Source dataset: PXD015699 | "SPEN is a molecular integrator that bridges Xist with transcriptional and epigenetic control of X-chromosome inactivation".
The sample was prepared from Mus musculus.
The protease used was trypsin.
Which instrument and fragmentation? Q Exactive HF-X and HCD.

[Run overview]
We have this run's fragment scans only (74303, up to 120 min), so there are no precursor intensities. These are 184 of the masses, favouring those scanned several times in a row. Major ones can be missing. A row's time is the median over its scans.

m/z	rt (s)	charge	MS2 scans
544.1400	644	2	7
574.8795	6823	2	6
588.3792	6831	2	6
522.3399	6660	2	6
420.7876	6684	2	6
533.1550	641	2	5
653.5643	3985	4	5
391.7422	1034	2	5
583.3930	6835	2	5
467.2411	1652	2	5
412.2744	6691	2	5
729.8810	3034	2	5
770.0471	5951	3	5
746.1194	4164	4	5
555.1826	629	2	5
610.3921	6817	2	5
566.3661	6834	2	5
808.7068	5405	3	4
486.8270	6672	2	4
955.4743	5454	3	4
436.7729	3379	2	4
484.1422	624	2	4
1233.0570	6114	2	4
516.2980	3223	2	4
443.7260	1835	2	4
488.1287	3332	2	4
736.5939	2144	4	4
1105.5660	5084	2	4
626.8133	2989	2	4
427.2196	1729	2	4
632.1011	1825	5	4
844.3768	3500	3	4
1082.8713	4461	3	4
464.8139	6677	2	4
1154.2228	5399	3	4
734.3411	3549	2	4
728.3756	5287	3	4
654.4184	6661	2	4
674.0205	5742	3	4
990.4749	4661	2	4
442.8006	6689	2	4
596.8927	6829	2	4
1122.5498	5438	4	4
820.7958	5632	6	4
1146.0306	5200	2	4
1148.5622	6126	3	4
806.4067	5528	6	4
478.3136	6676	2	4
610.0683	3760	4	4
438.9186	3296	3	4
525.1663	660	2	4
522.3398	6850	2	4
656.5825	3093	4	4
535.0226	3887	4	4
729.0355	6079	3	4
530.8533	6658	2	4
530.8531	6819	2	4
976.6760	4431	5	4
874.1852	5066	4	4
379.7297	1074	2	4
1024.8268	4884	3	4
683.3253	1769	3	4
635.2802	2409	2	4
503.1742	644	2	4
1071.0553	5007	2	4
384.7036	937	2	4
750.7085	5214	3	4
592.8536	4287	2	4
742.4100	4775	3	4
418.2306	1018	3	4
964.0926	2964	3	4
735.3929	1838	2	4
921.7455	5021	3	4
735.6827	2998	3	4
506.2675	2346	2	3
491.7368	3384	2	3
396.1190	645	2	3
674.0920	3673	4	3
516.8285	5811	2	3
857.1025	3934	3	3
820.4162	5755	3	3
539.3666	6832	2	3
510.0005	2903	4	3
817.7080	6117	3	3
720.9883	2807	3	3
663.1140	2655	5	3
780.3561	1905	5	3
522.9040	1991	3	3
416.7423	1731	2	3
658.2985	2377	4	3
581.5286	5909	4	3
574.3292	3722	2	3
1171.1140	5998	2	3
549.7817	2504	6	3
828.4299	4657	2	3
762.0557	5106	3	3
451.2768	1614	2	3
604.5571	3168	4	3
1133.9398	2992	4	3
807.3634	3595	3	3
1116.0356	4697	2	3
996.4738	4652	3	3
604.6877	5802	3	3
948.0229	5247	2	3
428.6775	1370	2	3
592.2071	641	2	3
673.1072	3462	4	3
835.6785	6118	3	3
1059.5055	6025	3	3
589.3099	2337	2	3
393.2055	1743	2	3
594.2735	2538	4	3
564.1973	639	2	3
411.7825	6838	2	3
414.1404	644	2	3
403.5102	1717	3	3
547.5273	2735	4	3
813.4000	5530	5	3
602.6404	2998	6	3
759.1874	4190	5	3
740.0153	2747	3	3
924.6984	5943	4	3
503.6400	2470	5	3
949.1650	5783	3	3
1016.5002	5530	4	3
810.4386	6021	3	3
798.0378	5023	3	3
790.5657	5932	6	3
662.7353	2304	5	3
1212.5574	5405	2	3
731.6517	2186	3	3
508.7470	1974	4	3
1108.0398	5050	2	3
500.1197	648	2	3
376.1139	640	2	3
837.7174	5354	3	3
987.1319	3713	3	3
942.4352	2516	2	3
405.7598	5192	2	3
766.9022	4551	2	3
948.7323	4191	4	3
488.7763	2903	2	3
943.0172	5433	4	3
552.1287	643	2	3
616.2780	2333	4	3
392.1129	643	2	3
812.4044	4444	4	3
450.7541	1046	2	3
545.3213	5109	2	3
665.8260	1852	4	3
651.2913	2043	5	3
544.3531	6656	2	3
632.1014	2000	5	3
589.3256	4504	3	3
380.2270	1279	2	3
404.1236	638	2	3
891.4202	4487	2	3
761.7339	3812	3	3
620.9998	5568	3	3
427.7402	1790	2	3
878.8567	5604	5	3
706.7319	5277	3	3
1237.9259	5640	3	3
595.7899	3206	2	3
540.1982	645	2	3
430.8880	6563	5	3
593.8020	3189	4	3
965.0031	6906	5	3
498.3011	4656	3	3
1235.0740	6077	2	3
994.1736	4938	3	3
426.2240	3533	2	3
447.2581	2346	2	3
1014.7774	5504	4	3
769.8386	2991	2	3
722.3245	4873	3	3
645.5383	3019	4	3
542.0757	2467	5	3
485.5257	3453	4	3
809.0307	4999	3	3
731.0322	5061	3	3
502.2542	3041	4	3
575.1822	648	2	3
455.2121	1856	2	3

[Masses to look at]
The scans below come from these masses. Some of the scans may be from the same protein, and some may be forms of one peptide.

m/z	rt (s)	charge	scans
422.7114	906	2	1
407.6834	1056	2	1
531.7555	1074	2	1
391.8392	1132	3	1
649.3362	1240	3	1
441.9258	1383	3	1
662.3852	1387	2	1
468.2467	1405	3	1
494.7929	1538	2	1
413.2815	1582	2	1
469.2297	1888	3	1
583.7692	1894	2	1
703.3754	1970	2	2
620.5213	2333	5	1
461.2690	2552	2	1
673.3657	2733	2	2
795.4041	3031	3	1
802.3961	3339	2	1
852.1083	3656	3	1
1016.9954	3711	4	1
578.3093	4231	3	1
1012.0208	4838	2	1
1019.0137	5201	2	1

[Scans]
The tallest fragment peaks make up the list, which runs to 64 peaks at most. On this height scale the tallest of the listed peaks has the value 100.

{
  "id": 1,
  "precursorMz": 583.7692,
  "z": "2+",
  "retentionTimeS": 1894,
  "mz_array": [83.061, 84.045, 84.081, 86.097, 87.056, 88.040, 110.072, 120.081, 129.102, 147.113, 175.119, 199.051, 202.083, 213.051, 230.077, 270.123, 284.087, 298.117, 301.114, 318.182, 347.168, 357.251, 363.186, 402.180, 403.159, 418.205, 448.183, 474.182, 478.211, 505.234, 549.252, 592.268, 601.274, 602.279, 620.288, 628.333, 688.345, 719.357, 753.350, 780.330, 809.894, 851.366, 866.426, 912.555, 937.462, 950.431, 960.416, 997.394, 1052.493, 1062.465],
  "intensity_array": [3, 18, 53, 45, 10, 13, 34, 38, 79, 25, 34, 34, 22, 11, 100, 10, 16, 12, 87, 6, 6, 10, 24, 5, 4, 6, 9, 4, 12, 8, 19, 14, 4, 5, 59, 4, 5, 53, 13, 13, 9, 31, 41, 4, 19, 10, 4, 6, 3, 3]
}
Peak labels: 147.113: y1 +K, 363.186: y3 +SE, 478.211: y4 +D, 549.252: y5 +A, 620.288: y6 +A, 719.357: y7 +V, 866.426: y8 +F, 937.462: y9 +A, 1052.493: y10 +D, 230.077: b2 +ND, 301.114: b3 +A, 448.183: b4 +F, 129.102: y1-H2O, 602.279: y6-H2O, 213.051: b2-NH3, 284.087: b3-NH3, 87.056: a1, 202.083: a2, 318.182: internal AFV, 84.045: E-H2O immonium, 84.081: K-NH3 immonium, 88.040: D immonium, 120.081: F immonium
Call: NDAFVAADSEK
ID confidence: firm

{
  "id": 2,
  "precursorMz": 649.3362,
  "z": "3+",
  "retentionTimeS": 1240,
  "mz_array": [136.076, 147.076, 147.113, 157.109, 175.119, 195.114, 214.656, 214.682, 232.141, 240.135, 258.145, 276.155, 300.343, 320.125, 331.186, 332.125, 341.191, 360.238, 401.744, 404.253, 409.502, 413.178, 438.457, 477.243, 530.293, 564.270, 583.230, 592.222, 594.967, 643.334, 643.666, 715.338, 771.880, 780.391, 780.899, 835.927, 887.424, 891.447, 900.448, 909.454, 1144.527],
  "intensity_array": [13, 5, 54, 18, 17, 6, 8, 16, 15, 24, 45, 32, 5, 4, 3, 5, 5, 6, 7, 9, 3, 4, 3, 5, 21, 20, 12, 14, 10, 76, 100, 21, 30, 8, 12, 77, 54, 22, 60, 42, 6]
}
Peak labels: 147.113: y1 +K, 276.155: y2 +E, 404.253: y3 +K, 401.744: y6++ +REL, 530.293: y8++ +QE, 887.424: b9, 1144.527: b11 +QE, 715.338: b13++ +RE, 771.880: b14++ +L, 835.927: b15++ +K, 900.448: b16++ +E, 258.145: y2-H2O, 891.447: b16-H2O++, 643.334: p-H2O+++, 643.666: p-NH3+++
Call: RPGSVSSTDQERELKEK
ID confidence: good

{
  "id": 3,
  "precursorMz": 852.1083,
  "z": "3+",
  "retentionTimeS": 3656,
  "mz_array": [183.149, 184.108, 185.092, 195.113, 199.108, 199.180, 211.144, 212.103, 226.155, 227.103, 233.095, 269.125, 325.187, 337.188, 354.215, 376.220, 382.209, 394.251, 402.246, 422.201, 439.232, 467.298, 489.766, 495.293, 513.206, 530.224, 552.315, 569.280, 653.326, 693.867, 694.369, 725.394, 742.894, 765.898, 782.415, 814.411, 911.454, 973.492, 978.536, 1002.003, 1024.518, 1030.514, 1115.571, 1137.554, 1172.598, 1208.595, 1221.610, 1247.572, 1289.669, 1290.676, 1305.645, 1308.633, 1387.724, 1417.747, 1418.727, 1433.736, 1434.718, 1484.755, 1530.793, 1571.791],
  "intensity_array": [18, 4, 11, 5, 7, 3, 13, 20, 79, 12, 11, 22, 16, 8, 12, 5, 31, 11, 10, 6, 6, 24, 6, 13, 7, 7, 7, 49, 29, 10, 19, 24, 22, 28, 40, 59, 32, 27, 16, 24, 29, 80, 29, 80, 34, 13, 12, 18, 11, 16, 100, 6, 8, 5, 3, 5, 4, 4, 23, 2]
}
Peak labels: 402.246: y3 +LNR, 725.394: y6 +PPE, 782.415: y7 +G, 911.454: y8 +E, 1137.554: y10 +PE, 569.280: y10++, 1208.595: y11 +A, 1305.645: y12 +P, 653.326: y12++, 1433.736: y13 +K, 1530.793: y14 +P, 765.898: y14++, 973.492: y18++, 1002.003: y19++ +G, 1030.514: y20++ +G, 1115.571: y22++ +GL, 1172.598: y23++ +N, 814.411: y24+++ +P, 211.144: b2 +LP, 325.187: b3 +N, 382.209: b4 +G, 495.293: b5 +L, 552.315: b6 +G, 1024.518: b11, 1417.747: b15, 183.149: a2, 354.215: a4, 467.298: a5, 184.108: internal PN-CO, 195.113: internal PP, 199.108: internal PE-CO, 212.103: internal PN, 226.155: internal PK, 227.103: internal PE, 269.125: internal PNG, 439.232: internal PNGLG
Call: LPNGLGGPNGFPKPAPEEGPPELNR
ID confidence: firm

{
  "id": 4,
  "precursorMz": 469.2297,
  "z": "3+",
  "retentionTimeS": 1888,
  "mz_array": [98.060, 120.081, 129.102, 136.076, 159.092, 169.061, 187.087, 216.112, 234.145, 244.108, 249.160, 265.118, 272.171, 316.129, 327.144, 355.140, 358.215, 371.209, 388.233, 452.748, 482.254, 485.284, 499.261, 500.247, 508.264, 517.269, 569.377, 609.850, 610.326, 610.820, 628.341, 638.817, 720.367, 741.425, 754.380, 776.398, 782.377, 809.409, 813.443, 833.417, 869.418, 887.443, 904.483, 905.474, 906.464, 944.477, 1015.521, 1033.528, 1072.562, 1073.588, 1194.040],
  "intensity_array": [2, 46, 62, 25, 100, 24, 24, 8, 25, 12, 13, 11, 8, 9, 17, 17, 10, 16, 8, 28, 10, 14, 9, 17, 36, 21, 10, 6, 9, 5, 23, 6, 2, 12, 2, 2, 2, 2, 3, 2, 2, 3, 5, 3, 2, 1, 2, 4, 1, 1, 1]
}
Peak labels: 234.145: y2 +SK, 500.247: y4 +EH, 628.341: y5 +K, 741.425: y6 +L, 904.483: y7 +Y, 452.748: y7++, 1033.528: y8 +E, 517.269: y8++, 638.817: y10++ +GW, 129.102: y1-H2O, 610.326: y5-H2O, 1015.521: y8-H2O, 508.264: y8-H2O++, 169.061: b2-H2O, 355.140: b3-H2O, 216.112: internal GW-CO, 244.108: internal GW, 316.129: internal WE, 136.076: Y immonium, 159.092: W immonium
Call: EGWEYLKEHSK
ID confidence: firm

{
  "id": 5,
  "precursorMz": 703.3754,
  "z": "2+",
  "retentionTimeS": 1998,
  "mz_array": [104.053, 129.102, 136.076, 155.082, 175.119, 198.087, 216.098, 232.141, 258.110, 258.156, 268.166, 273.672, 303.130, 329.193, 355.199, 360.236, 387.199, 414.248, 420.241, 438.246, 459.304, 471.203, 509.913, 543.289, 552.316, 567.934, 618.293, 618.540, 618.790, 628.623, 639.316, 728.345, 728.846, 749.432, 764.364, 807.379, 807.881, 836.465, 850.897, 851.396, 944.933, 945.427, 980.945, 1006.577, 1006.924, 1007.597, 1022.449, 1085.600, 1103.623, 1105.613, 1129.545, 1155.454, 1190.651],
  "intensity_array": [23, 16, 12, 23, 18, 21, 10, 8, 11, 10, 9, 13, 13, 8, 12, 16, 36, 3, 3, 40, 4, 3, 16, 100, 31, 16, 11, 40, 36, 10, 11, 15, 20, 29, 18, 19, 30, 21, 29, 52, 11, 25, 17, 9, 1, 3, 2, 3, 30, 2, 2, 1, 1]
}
Peak labels: 438.246: y4, 749.432: y7 +PLT, 836.465: y8 +S, 1006.577: y10 +GL, 1103.623: y11 +P, 552.316: y11++, 1190.651: y12 +S, 216.098: b3 +GSA, 303.130: b4 +S, 129.102: y1-H2O, 198.087: b3-H2O, 639.316: b8-H2O, 268.166: internal PGL, 355.199: internal SPGL
Call: GSASPGLSPLTPGHK
ID confidence: good

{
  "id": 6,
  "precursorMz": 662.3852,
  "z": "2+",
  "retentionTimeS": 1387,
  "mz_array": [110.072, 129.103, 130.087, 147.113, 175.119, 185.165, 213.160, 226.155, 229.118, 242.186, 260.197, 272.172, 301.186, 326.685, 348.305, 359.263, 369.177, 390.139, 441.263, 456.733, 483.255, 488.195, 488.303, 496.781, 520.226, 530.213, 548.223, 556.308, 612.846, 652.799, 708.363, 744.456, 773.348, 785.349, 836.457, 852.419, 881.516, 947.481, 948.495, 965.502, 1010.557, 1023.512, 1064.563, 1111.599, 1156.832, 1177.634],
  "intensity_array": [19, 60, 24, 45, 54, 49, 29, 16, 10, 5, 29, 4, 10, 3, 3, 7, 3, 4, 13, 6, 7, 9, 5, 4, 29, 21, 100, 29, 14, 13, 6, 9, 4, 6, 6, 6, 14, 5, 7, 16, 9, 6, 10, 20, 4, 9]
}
Peak labels: 147.113: y1 +K, 260.197: y2 +L, 359.263: y3 +V, 488.303: y4 +E, 744.456: y6 +QK, 881.516: y7 +H, 441.263: y7++, 1010.557: y8 +E, 1111.599: y9 +T, 556.308: y9++, 612.846: y10++ +L, 213.160: b2 +VL, 708.363: b6, 836.457: b7 +K, 965.502: b8 +E, 483.255: b8++, 1064.563: b9 +V, 1177.634: b10 +L, 129.103: y1-H2O, 130.087: y1-NH3, 242.186: y2-H2O, 496.781: y8-H2O++, 947.481: b8-H2O, 185.165: a2, 229.118: internal EV, 110.072: H immonium
Call: VLTEHQKEVLK
ID confidence: firm

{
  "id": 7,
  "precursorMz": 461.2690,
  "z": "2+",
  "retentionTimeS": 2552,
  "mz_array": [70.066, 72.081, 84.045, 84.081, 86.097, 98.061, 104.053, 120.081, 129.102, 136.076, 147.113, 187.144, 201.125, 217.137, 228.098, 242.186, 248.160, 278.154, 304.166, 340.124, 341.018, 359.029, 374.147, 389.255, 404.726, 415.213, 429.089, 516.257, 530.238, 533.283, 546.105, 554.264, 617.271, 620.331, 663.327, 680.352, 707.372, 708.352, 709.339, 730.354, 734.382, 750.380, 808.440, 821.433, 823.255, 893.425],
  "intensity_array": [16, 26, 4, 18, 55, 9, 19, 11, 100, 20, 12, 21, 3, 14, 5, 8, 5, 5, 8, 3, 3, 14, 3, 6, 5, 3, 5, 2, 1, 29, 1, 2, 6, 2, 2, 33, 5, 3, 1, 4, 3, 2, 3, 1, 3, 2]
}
Peak labels: no ion series assigned
Call: not identified
A peptide near this m/z would explain some peaks: MLSSAYISDHMK [z=3] - 147.113: y1, 278.154: y2, 415.213: y3, 530.238: y4, 617.271: y5, 730.354: y6, 893.425: y7

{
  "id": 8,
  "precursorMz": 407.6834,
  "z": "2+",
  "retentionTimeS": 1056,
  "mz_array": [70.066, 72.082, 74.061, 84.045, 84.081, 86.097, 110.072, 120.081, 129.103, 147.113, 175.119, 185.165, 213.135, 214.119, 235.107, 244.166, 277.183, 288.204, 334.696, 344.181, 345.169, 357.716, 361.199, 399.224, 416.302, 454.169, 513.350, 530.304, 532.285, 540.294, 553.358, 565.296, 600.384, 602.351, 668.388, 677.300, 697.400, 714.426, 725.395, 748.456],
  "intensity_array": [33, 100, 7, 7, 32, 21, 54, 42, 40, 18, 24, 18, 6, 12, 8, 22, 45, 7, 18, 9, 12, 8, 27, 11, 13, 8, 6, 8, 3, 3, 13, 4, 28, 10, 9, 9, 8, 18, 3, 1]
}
Peak labels: 175.119: y1 +R, 361.199: y2 +W, 677.300: y6, 454.169: b5, 110.072: H immonium
Call: HGSGDWR
ID confidence: speculative

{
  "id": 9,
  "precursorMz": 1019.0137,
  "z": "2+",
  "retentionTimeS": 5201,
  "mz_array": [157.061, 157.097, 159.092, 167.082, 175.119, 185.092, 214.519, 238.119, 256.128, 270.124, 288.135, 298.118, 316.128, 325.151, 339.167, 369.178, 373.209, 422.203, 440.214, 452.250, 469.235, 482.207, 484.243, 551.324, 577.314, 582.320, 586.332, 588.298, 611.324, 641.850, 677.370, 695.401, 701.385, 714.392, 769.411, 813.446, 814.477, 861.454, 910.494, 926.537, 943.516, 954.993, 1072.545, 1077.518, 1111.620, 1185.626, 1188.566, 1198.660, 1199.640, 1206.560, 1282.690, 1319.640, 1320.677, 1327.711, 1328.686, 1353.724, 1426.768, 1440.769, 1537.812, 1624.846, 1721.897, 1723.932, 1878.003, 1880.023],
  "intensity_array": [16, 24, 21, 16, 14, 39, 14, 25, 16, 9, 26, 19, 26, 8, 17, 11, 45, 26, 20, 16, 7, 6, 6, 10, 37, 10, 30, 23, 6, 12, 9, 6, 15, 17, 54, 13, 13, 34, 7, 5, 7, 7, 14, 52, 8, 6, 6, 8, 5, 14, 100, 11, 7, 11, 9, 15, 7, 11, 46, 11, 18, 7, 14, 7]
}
Peak labels: 373.209: y3 +PEK, 588.298: y5 +SQ, 701.385: y6 +L, 814.477: y7 +I, 943.516: y8 +E, 1072.545: y9 +E, 1185.626: y10 +I, 1282.690: y11 +P, 641.850: y11++, 1353.724: y12 +A, 677.370: y12++, 1440.769: y13 +S, 1537.812: y14 +P, 769.411: y14++, 1624.846: y15 +S, 1721.897: y16 +P, 861.454: y16++, 316.128: b2 +EW, 484.243: y4-NH3, 298.118: b2-H2O, 482.207: b4-H2O, 288.135: a2, 157.097: internal PS-CO, 167.082: internal PS-H2O, 185.092: internal PS, 238.119: internal PSA-H2O, 256.128: internal PSA, 369.178: internal PSPS, 440.214: internal PSPSA, 695.401: internal PIEEIL, 159.092: W immonium
Call: EWPSPSAPIEEILSQPEK
ID confidence: firm

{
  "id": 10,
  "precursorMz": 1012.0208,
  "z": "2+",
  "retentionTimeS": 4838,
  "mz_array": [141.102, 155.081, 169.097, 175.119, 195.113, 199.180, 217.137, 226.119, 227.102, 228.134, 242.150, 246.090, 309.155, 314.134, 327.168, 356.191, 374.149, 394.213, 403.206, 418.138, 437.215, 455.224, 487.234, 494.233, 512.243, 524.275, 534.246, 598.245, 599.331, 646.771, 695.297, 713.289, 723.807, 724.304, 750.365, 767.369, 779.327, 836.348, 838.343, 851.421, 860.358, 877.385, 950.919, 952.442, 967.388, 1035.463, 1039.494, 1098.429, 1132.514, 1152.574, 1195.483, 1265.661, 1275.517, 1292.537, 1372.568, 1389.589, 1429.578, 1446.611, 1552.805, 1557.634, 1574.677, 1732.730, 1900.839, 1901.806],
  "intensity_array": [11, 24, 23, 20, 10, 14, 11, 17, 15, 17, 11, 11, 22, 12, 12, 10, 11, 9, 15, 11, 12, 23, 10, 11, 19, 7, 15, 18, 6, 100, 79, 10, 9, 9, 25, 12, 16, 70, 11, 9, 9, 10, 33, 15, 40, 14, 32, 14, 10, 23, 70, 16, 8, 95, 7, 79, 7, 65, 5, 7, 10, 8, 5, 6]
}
Peak labels: 524.275: y4, 750.365: y6 +PE, 851.421: y7 +T, 1039.494: y9 +ST, 1152.574: y10 +L, 1265.661: y11 +L, 1552.805: y14 +SSL, 217.137: a2
Call: MLPESSLLLSTTPETFEK
ID confidence: good

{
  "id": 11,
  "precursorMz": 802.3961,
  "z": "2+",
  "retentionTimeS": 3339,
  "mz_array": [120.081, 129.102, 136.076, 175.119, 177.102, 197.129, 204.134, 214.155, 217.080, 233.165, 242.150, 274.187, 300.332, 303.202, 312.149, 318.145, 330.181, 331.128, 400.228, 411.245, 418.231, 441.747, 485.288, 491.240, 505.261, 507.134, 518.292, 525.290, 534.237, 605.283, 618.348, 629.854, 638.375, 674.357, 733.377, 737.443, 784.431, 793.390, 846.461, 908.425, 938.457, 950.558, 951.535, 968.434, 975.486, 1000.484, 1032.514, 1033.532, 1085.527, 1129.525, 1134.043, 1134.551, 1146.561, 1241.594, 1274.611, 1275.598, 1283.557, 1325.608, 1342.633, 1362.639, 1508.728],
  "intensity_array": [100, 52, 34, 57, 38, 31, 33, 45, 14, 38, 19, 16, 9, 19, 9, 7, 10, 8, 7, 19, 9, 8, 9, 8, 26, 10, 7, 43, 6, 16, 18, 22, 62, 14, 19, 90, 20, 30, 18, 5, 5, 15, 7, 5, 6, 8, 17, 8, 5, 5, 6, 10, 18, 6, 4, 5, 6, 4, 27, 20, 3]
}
Peak labels: 204.134: y2 +GK, 303.202: y3 +V, 418.231: y4 +D, 505.261: y5 +S, 618.348: y6 +I, 733.377: y7 +D, 846.461: y8 +L, 975.486: y9 +E, 1032.514: y10 +G, 1146.561: y11 +N, 1275.598: y12 +E, 1362.639: y13 +S, 242.150: b2 +QL, 129.102: y1-H2O, 1129.525: y11-NH3, 968.434: b9-H2O, 1283.557: b12-H2O, 214.155: a2, 793.390: p-H2O++
Call: QLSENGELDISDVGK
ID confidence: firm

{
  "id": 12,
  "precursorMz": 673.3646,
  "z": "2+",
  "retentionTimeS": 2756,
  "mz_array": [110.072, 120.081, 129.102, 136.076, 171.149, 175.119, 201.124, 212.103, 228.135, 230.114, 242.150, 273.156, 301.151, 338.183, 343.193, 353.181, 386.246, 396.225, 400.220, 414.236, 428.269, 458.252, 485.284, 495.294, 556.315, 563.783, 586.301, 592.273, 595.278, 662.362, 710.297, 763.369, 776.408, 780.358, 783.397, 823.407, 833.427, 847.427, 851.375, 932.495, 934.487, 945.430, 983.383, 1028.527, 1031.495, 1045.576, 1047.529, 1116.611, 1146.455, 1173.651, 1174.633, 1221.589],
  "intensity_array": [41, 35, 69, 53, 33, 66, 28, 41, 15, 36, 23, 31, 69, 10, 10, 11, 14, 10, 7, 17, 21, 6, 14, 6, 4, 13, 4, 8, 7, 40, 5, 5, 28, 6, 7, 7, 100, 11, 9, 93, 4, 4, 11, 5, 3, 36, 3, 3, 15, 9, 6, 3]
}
Peak labels: 175.119: y1 +R, 338.183: y2 +Y, 662.362: y5 +PNL, 776.408: y6 +N, 833.427: y7 +G, 932.495: y8 +V, 1045.576: y9 +I, 1116.611: y10 +A, 230.114: b3 +ATG, 301.151: b4 +A, 414.236: b5 +I, 212.103: b3-H2O, 396.225: b5-H2O, 495.294: b6-H2O, 273.156: a4, 228.135: internal NL, 242.150: internal GAI, 136.076: Y immonium
Call: ATGAIVGNPNLYR
ID confidence: firm

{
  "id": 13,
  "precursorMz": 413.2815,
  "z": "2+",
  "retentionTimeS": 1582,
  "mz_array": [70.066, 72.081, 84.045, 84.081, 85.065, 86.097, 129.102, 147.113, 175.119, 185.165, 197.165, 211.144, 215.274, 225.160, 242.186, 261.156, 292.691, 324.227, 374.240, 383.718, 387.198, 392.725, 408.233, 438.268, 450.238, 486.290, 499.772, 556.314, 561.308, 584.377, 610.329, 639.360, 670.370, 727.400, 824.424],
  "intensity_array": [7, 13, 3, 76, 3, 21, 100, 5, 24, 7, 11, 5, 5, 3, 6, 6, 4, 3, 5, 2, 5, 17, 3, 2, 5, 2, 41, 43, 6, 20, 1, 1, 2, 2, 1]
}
Peak labels: 147.113: y1 +K, 261.156: y2 +N, 374.240: y3 +L, 584.377: y5 +PL, 292.691: y5++, 242.186: b2 +LK, 129.102: y1-H2O, 225.160: b2-NH3, 70.066: P immonium, 84.081: K-NH3 immonium, 86.097: L/I immonium
Call: LKPLLNK
ID confidence: good

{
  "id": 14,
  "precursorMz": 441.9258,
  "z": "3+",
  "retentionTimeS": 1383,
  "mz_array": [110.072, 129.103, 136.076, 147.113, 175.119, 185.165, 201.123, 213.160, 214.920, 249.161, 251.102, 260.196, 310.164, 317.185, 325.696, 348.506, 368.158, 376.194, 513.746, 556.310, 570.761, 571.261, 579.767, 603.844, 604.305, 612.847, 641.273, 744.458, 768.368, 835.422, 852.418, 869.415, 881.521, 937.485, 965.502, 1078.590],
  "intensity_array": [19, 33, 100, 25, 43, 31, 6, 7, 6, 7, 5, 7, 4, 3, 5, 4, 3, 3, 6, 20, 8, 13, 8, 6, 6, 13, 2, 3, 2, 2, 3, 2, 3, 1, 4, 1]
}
The same neutral mass as scan 6, at another charge and at about the same time. The peaks in common include scan 6's b2, b8, y1, y2, y6, y7, y9++ and y10++.
Peak labels: 147.113: y1 +K, 260.196: y2 +L, 744.458: y6, 881.521: y7 +H, 556.310: y9++ +TE, 612.847: y10++ +L, 213.160: b2 +VL, 965.502: b8, 129.103: y1-H2O, 603.844: y10-H2O++, 185.165: a2, 368.158: internal TEH, 110.072: H immonium
Call: VLTEHQKEVLK
ID confidence: firm

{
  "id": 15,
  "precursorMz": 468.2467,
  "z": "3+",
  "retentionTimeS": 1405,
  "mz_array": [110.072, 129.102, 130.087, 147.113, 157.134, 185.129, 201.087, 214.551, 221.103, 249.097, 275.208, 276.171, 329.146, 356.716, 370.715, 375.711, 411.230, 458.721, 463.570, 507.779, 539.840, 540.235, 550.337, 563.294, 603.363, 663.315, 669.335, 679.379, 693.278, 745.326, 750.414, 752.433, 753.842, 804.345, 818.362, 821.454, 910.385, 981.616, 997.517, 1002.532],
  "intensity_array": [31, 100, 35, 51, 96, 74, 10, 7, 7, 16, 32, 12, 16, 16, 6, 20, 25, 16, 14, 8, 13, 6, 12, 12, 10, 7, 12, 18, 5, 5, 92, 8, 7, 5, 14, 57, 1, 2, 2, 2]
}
Peak labels: 147.113: y1 +K, 663.315: y5, 185.129: b2 +AL, 603.363: b5 +RVY, 370.715: b6++ +H, 997.517: b8 +EQ, 563.294: b9++ +Q, 129.102: y1-H2O, 130.087: y1-NH3, 157.134: a2, 110.072: H immonium
Call: ALRVYHEQQMK
ID confidence: firm
Apparently also in the isolation window: LAAEQFKK [z=2] - 275.208: y2, 550.337: y4, 679.379: y5, 750.414: y6, 821.454: y7

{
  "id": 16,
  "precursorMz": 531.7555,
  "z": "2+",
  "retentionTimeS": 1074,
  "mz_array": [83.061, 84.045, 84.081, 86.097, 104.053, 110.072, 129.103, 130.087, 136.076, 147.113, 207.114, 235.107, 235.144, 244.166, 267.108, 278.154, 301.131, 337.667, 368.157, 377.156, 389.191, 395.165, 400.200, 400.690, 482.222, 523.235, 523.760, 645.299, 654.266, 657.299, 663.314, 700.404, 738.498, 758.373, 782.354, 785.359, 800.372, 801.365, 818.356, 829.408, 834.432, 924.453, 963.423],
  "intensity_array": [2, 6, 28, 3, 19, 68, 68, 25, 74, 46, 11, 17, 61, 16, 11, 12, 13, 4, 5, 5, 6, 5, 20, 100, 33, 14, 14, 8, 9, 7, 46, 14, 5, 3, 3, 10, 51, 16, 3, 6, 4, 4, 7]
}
Against scan 15, this peptide measures about 340.22 Da lighter. Shared peaks include that scan's y1 and y5. Shifted by that mass: that scan's b8 to 657.299 (b5 here).
Peak labels: 147.113: y1 +K, 278.154: y2 +M, 663.314: y5 +EQQ, 800.372: y6 +H, 400.690: y6++, 482.222: y7++ +Y, 400.200: b3 +VYH, 657.299: b5 +EQ, 785.359: b6 +Q, 129.103: y1-H2O, 130.087: y1-NH3, 645.299: y5-H2O, 235.144: a2, 267.108: internal HE, 301.131: internal YH, 377.156: internal HEQ-H2O, 395.165: internal HEQ, 84.045: E-H2O immonium, 84.081: K-NH3 immonium, 104.053: M immonium, 110.072: H immonium, 136.076: Y immonium
Call: VYHEQQMK
ID confidence: firm

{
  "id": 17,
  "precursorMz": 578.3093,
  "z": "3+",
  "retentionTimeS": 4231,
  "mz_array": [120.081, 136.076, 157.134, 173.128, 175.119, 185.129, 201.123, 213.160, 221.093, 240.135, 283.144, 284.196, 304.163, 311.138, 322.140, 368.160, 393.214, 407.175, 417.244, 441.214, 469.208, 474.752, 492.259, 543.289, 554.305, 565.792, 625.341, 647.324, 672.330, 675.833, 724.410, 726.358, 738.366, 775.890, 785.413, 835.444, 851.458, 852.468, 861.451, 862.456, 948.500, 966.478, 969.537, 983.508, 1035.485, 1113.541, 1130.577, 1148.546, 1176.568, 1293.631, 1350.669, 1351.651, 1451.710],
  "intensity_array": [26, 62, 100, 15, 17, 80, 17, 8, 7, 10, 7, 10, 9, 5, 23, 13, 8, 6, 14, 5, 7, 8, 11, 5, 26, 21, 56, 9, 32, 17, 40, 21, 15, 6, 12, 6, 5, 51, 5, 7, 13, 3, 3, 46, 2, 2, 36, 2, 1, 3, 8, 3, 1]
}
Peak labels: 738.366: y6, 851.458: y7 +I, 948.500: y8 +P, 474.752: y8++, 543.289: b5, 672.330: b6 +E, 785.413: b7 +I, 393.214: b7++, 120.081: F immonium
Call: SRGLEEIPIFDISEK
ID confidence: good
Apparently also in the isolation window: ALVTGYFMQVAHLER [z=3] - 175.119: y1, 185.129: b2, 284.196: b3, 304.163: y2, 417.244: y3, 554.305: y4, 625.341: y5, 724.410: y6, 852.468: y7, 983.508: y8, 1130.577: y9, 1293.631: y10, 1350.669: y11, 1451.710: y12

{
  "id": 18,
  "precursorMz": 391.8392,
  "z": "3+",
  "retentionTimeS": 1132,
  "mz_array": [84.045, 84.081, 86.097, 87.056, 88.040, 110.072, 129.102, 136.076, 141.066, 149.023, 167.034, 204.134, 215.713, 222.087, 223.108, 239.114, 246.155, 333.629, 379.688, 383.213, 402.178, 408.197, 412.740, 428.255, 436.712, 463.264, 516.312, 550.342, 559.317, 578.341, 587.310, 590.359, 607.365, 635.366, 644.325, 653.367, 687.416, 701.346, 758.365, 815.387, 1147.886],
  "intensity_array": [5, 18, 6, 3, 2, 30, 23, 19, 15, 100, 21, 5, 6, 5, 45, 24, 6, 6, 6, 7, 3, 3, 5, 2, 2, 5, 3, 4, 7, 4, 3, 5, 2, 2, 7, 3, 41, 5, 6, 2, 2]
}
Peak labels: 246.155: y2 +AR, 383.213: y3 +H, 644.325: y6 +GGF, 701.346: y7 +G, 758.365: y8 +G, 379.688: y8++, 815.387: y9 +G, 408.197: y9++, 436.712: y10++ +G, 88.040: D immonium, 110.072: H immonium
Call: ADDGGGGGGFHAR
ID confidence: firm

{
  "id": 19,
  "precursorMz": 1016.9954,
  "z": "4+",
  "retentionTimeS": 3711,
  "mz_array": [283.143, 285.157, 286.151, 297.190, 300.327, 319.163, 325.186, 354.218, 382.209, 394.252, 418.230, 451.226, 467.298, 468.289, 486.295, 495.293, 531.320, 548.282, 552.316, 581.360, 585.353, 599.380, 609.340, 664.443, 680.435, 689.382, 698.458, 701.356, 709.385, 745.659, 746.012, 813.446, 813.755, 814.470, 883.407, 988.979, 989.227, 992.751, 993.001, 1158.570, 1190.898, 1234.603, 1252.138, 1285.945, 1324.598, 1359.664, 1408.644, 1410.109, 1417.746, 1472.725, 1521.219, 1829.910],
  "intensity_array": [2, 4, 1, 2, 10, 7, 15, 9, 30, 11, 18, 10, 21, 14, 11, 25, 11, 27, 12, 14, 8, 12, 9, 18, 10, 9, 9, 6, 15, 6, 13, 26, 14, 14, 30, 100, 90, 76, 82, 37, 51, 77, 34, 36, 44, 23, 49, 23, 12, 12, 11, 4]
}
Peak labels: 1234.603: y13, 746.012: y21+++, 1324.598: y25++, 883.407: y25+++, 1408.644: y27++ +PA, 1521.219: y29++ +PK, 1190.898: y35+++, 325.186: b3 +LPN, 382.209: b4 +G, 495.293: b5 +L, 552.316: b6 +G, 609.340: b7 +G, 1417.746: b15, 709.385: b15++, 1829.910: b19, 1359.664: y27-H3PO4++, 1472.725: b29-H3PO4++, 297.190: a3, 467.298: a5, 285.157: internal NGL
Call: LPNGLGGPNGFPKPAPEEGPPELNRQS[+79.9663]PNSSSAATSVASR
ID confidence: tentative
Next best: LPNGLGGPNGFPKPAPEEGPPELNRQSPNSSSAATS[+79.9663]VASR - speculative; LPNGLGGPNGFPKPAPEEGPPELNRQSPNSSSAATSVAS[+79.9663]R - speculative
The fragments leave the site open.

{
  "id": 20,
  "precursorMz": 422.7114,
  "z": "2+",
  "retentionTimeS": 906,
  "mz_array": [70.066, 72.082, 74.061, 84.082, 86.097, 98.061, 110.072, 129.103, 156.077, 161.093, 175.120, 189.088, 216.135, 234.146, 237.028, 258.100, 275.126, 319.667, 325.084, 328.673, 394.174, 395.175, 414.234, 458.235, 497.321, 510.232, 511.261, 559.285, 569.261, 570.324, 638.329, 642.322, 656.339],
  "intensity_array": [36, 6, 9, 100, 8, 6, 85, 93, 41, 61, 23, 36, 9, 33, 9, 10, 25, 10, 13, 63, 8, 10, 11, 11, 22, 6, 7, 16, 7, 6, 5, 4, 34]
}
Peak labels: 234.146: y2 +SK, 458.235: y4 +SH, 559.285: y5 +T, 656.339: y6 +P, 328.673: y6++, 189.088: b2 +TS, 129.103: y1-H2O, 216.135: y2-H2O, 638.329: y6-H2O, 319.667: y6-H2O++, 74.061: a1, 161.093: a2, 510.232: internal PTSHS, 70.066: P immonium, 84.082: K-NH3 immonium, 110.072: H immonium
Call: TSPTSHSK
ID confidence: firm

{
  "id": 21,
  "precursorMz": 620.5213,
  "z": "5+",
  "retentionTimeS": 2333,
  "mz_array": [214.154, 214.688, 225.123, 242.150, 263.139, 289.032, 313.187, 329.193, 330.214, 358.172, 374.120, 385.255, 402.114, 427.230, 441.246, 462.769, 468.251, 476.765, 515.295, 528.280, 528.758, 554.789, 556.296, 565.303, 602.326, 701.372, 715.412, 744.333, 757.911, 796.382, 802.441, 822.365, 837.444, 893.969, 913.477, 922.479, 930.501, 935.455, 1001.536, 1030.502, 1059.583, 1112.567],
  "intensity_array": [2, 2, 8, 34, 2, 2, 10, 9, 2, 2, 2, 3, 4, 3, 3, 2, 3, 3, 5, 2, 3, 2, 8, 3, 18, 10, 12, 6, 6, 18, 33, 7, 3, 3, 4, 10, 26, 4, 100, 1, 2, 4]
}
Peak labels: 385.255: y3 +PLR, 1059.583: y9, 701.372: y12++ +DNL, 757.911: y13++ +L, 893.969: y17++, 922.479: y18++ +G, 427.230: b7++, 476.765: b8++ +V, 313.187: y5-NH3++, 913.477: y18-H2O++, 468.251: b8-NH3++, 554.789: b10-H2O++
Call: RKPDLENVSSEGGGGTLDNLDKSSEKPLR
ID confidence: good

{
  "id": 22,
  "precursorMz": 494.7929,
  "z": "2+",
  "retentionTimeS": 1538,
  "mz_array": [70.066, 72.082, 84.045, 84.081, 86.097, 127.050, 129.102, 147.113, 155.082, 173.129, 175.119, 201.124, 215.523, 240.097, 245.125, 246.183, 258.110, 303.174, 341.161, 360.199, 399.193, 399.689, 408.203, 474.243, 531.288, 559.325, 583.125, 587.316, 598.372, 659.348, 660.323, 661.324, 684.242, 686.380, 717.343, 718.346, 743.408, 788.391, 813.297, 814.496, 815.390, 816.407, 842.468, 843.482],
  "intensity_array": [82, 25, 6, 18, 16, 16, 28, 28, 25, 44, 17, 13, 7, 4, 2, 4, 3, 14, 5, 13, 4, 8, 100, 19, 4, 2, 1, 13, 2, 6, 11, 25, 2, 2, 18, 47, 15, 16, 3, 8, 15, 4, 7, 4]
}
Peak labels: 147.113: y1 +K, 246.183: y2 +V, 587.316: b5, 686.380: b6 +V, 743.408: b7 +G, 842.468: b8 +V, 129.102: y1-H2O, 559.325: a5, 72.082: V immonium, 84.045: E-H2O immonium, 84.081: K-NH3 immonium, 86.097: L/I immonium
Call: RTSIEVGVK
ID confidence: good
Apparently also in the isolation window: GDPGWNGQR [z=2] - 175.119: y1, 360.199: y3, 474.243: y4, 660.323: y5, 717.343: y6

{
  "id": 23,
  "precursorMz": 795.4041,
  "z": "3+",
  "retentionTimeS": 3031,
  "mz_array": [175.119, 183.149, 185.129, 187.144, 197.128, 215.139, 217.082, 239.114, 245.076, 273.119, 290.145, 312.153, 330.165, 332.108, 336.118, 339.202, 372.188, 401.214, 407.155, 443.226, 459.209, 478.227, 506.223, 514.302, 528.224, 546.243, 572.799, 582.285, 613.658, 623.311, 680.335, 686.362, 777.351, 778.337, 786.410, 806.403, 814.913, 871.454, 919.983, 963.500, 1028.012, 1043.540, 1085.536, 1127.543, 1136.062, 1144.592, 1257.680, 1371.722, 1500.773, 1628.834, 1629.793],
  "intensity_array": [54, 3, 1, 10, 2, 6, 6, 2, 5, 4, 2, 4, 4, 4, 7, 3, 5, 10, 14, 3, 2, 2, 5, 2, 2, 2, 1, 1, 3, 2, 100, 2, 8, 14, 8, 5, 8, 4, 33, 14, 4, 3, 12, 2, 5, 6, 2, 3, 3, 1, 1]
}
Peak labels: 175.119: y1 +R, 401.214: y3 +PE, 514.302: y4 +L, 786.410: y7 +GNT, 1043.540: y9 +EK, 1144.592: y10 +T, 572.799: y10++, 1257.680: y11 +L, 1371.722: y12 +N, 686.362: y12++, 1500.773: y13 +E, 1628.834: y14 +Q, 814.913: y14++, 871.454: y15++ +I, 919.983: y16++ +P, 963.500: y17++ +S, 1028.012: y18++ +E, 1085.536: y19++ +D, 1136.062: y20++ +T, 215.139: b2 +LT, 330.165: b3 +D, 459.209: b4 +E, 546.243: b5 +S, 806.403: y14-NH3++, 197.128: b2-H2O, 312.153: b3-H2O, 528.224: b5-H2O, 187.144: a2, 217.082: internal TD, 245.076: internal DE, 273.119: internal GNT, 332.108: internal DES, 339.202: internal PIQ, 582.285: internal PIQEN
Call: LTDESPIQENLTEKGNTLPER
ID confidence: firm

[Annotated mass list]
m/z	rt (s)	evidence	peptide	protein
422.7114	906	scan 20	TSPTSHSK	Rif1
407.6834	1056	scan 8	HGSGDWR (only a guess)	Irf2bpl, if the peptide is right
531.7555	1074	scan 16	VYHEQQMK	Rif1
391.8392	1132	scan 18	ADDGGGGGGFHAR	Pou3f1
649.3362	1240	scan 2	RPGSVSSTDQERELKEK	Irf2bpl
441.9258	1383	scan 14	VLTEHQKEVLK	Rif1
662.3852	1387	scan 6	VLTEHQKEVLK	Rif1
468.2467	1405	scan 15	ALRVYHEQQMK	Rif1
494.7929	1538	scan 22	RTSIEVGVK	Pou3f1
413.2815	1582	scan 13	LKPLLNK	Pou3f1 (or a close relative)
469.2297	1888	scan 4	EGWEYLKEHSK	Micos13
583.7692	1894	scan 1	NDAFVAADSEK	Rif1
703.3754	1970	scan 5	GSASPGLSPLTPGHK	Rif1
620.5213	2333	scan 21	RKPDLENVSSEGGGGTLDNLDKSSEKPLR	Rif1
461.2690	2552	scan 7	unlabelled	-
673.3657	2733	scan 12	ATGAIVGNPNLYR	Nlrp4f
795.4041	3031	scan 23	LTDESPIQENLTEKGNTLPER	Rif1
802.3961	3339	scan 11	QLSENGELDISDVGK	Rif1
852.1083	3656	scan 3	LPNGLGGPNGFPKPAPEEGPPELNR	Irf2bpl
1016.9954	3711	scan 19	LPNGLGGPNGFPKPAPEEGPPELNRQS[+79.9663]PNSSSAATSVASR (only a guess)	Irf2bpl, if the peptide is right
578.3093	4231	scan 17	SRGLEEIPIFDISEK	Rif1
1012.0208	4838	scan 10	MLPESSLLLSTTPETFEK	Nlrp4f
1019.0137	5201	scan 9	EWPSPSAPIEEILSQPEK	Nlrp4f

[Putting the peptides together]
- Scans 1, 5, 6, 11, 14, 15, 16, 17, 20, 21 and 23: 10 peptides of Telomere-associated protein RIF1 (Rif1, Q6PR54). These scans cover residues 384-398, 1060-1070, 1453-1473, 1489-1517, 1845-1859, 1881-1891, 2190-2197 and 2305-2330 of its 2419 residues.
- Scans 2 and 3: 2 peptides of Probable E3 ubiquitin-protein ligase IRF2BPL (Irf2bpl, Q8K3X4). These scans cover residues 169-193 and 310-326 of its 775 residues. Scans 8 and 19 may belong here too.
- Scans 9, 10 and 12: 3 peptides of NACHT, LRR and PYD domains-containing protein 4F (Nlrp4f, Q66X05). These scans cover residues 86-98, 206-223 and 267-284 of its 959 residues.
- Scans 13, 18 and 22: 3 peptides of POU domain, class 3, transcription factor 1 (Pou3f1, P21952). These scans cover residues 101-113, 307-313 and 341-349 of its 449 residues. 1 of the peptides could also come from a close relative.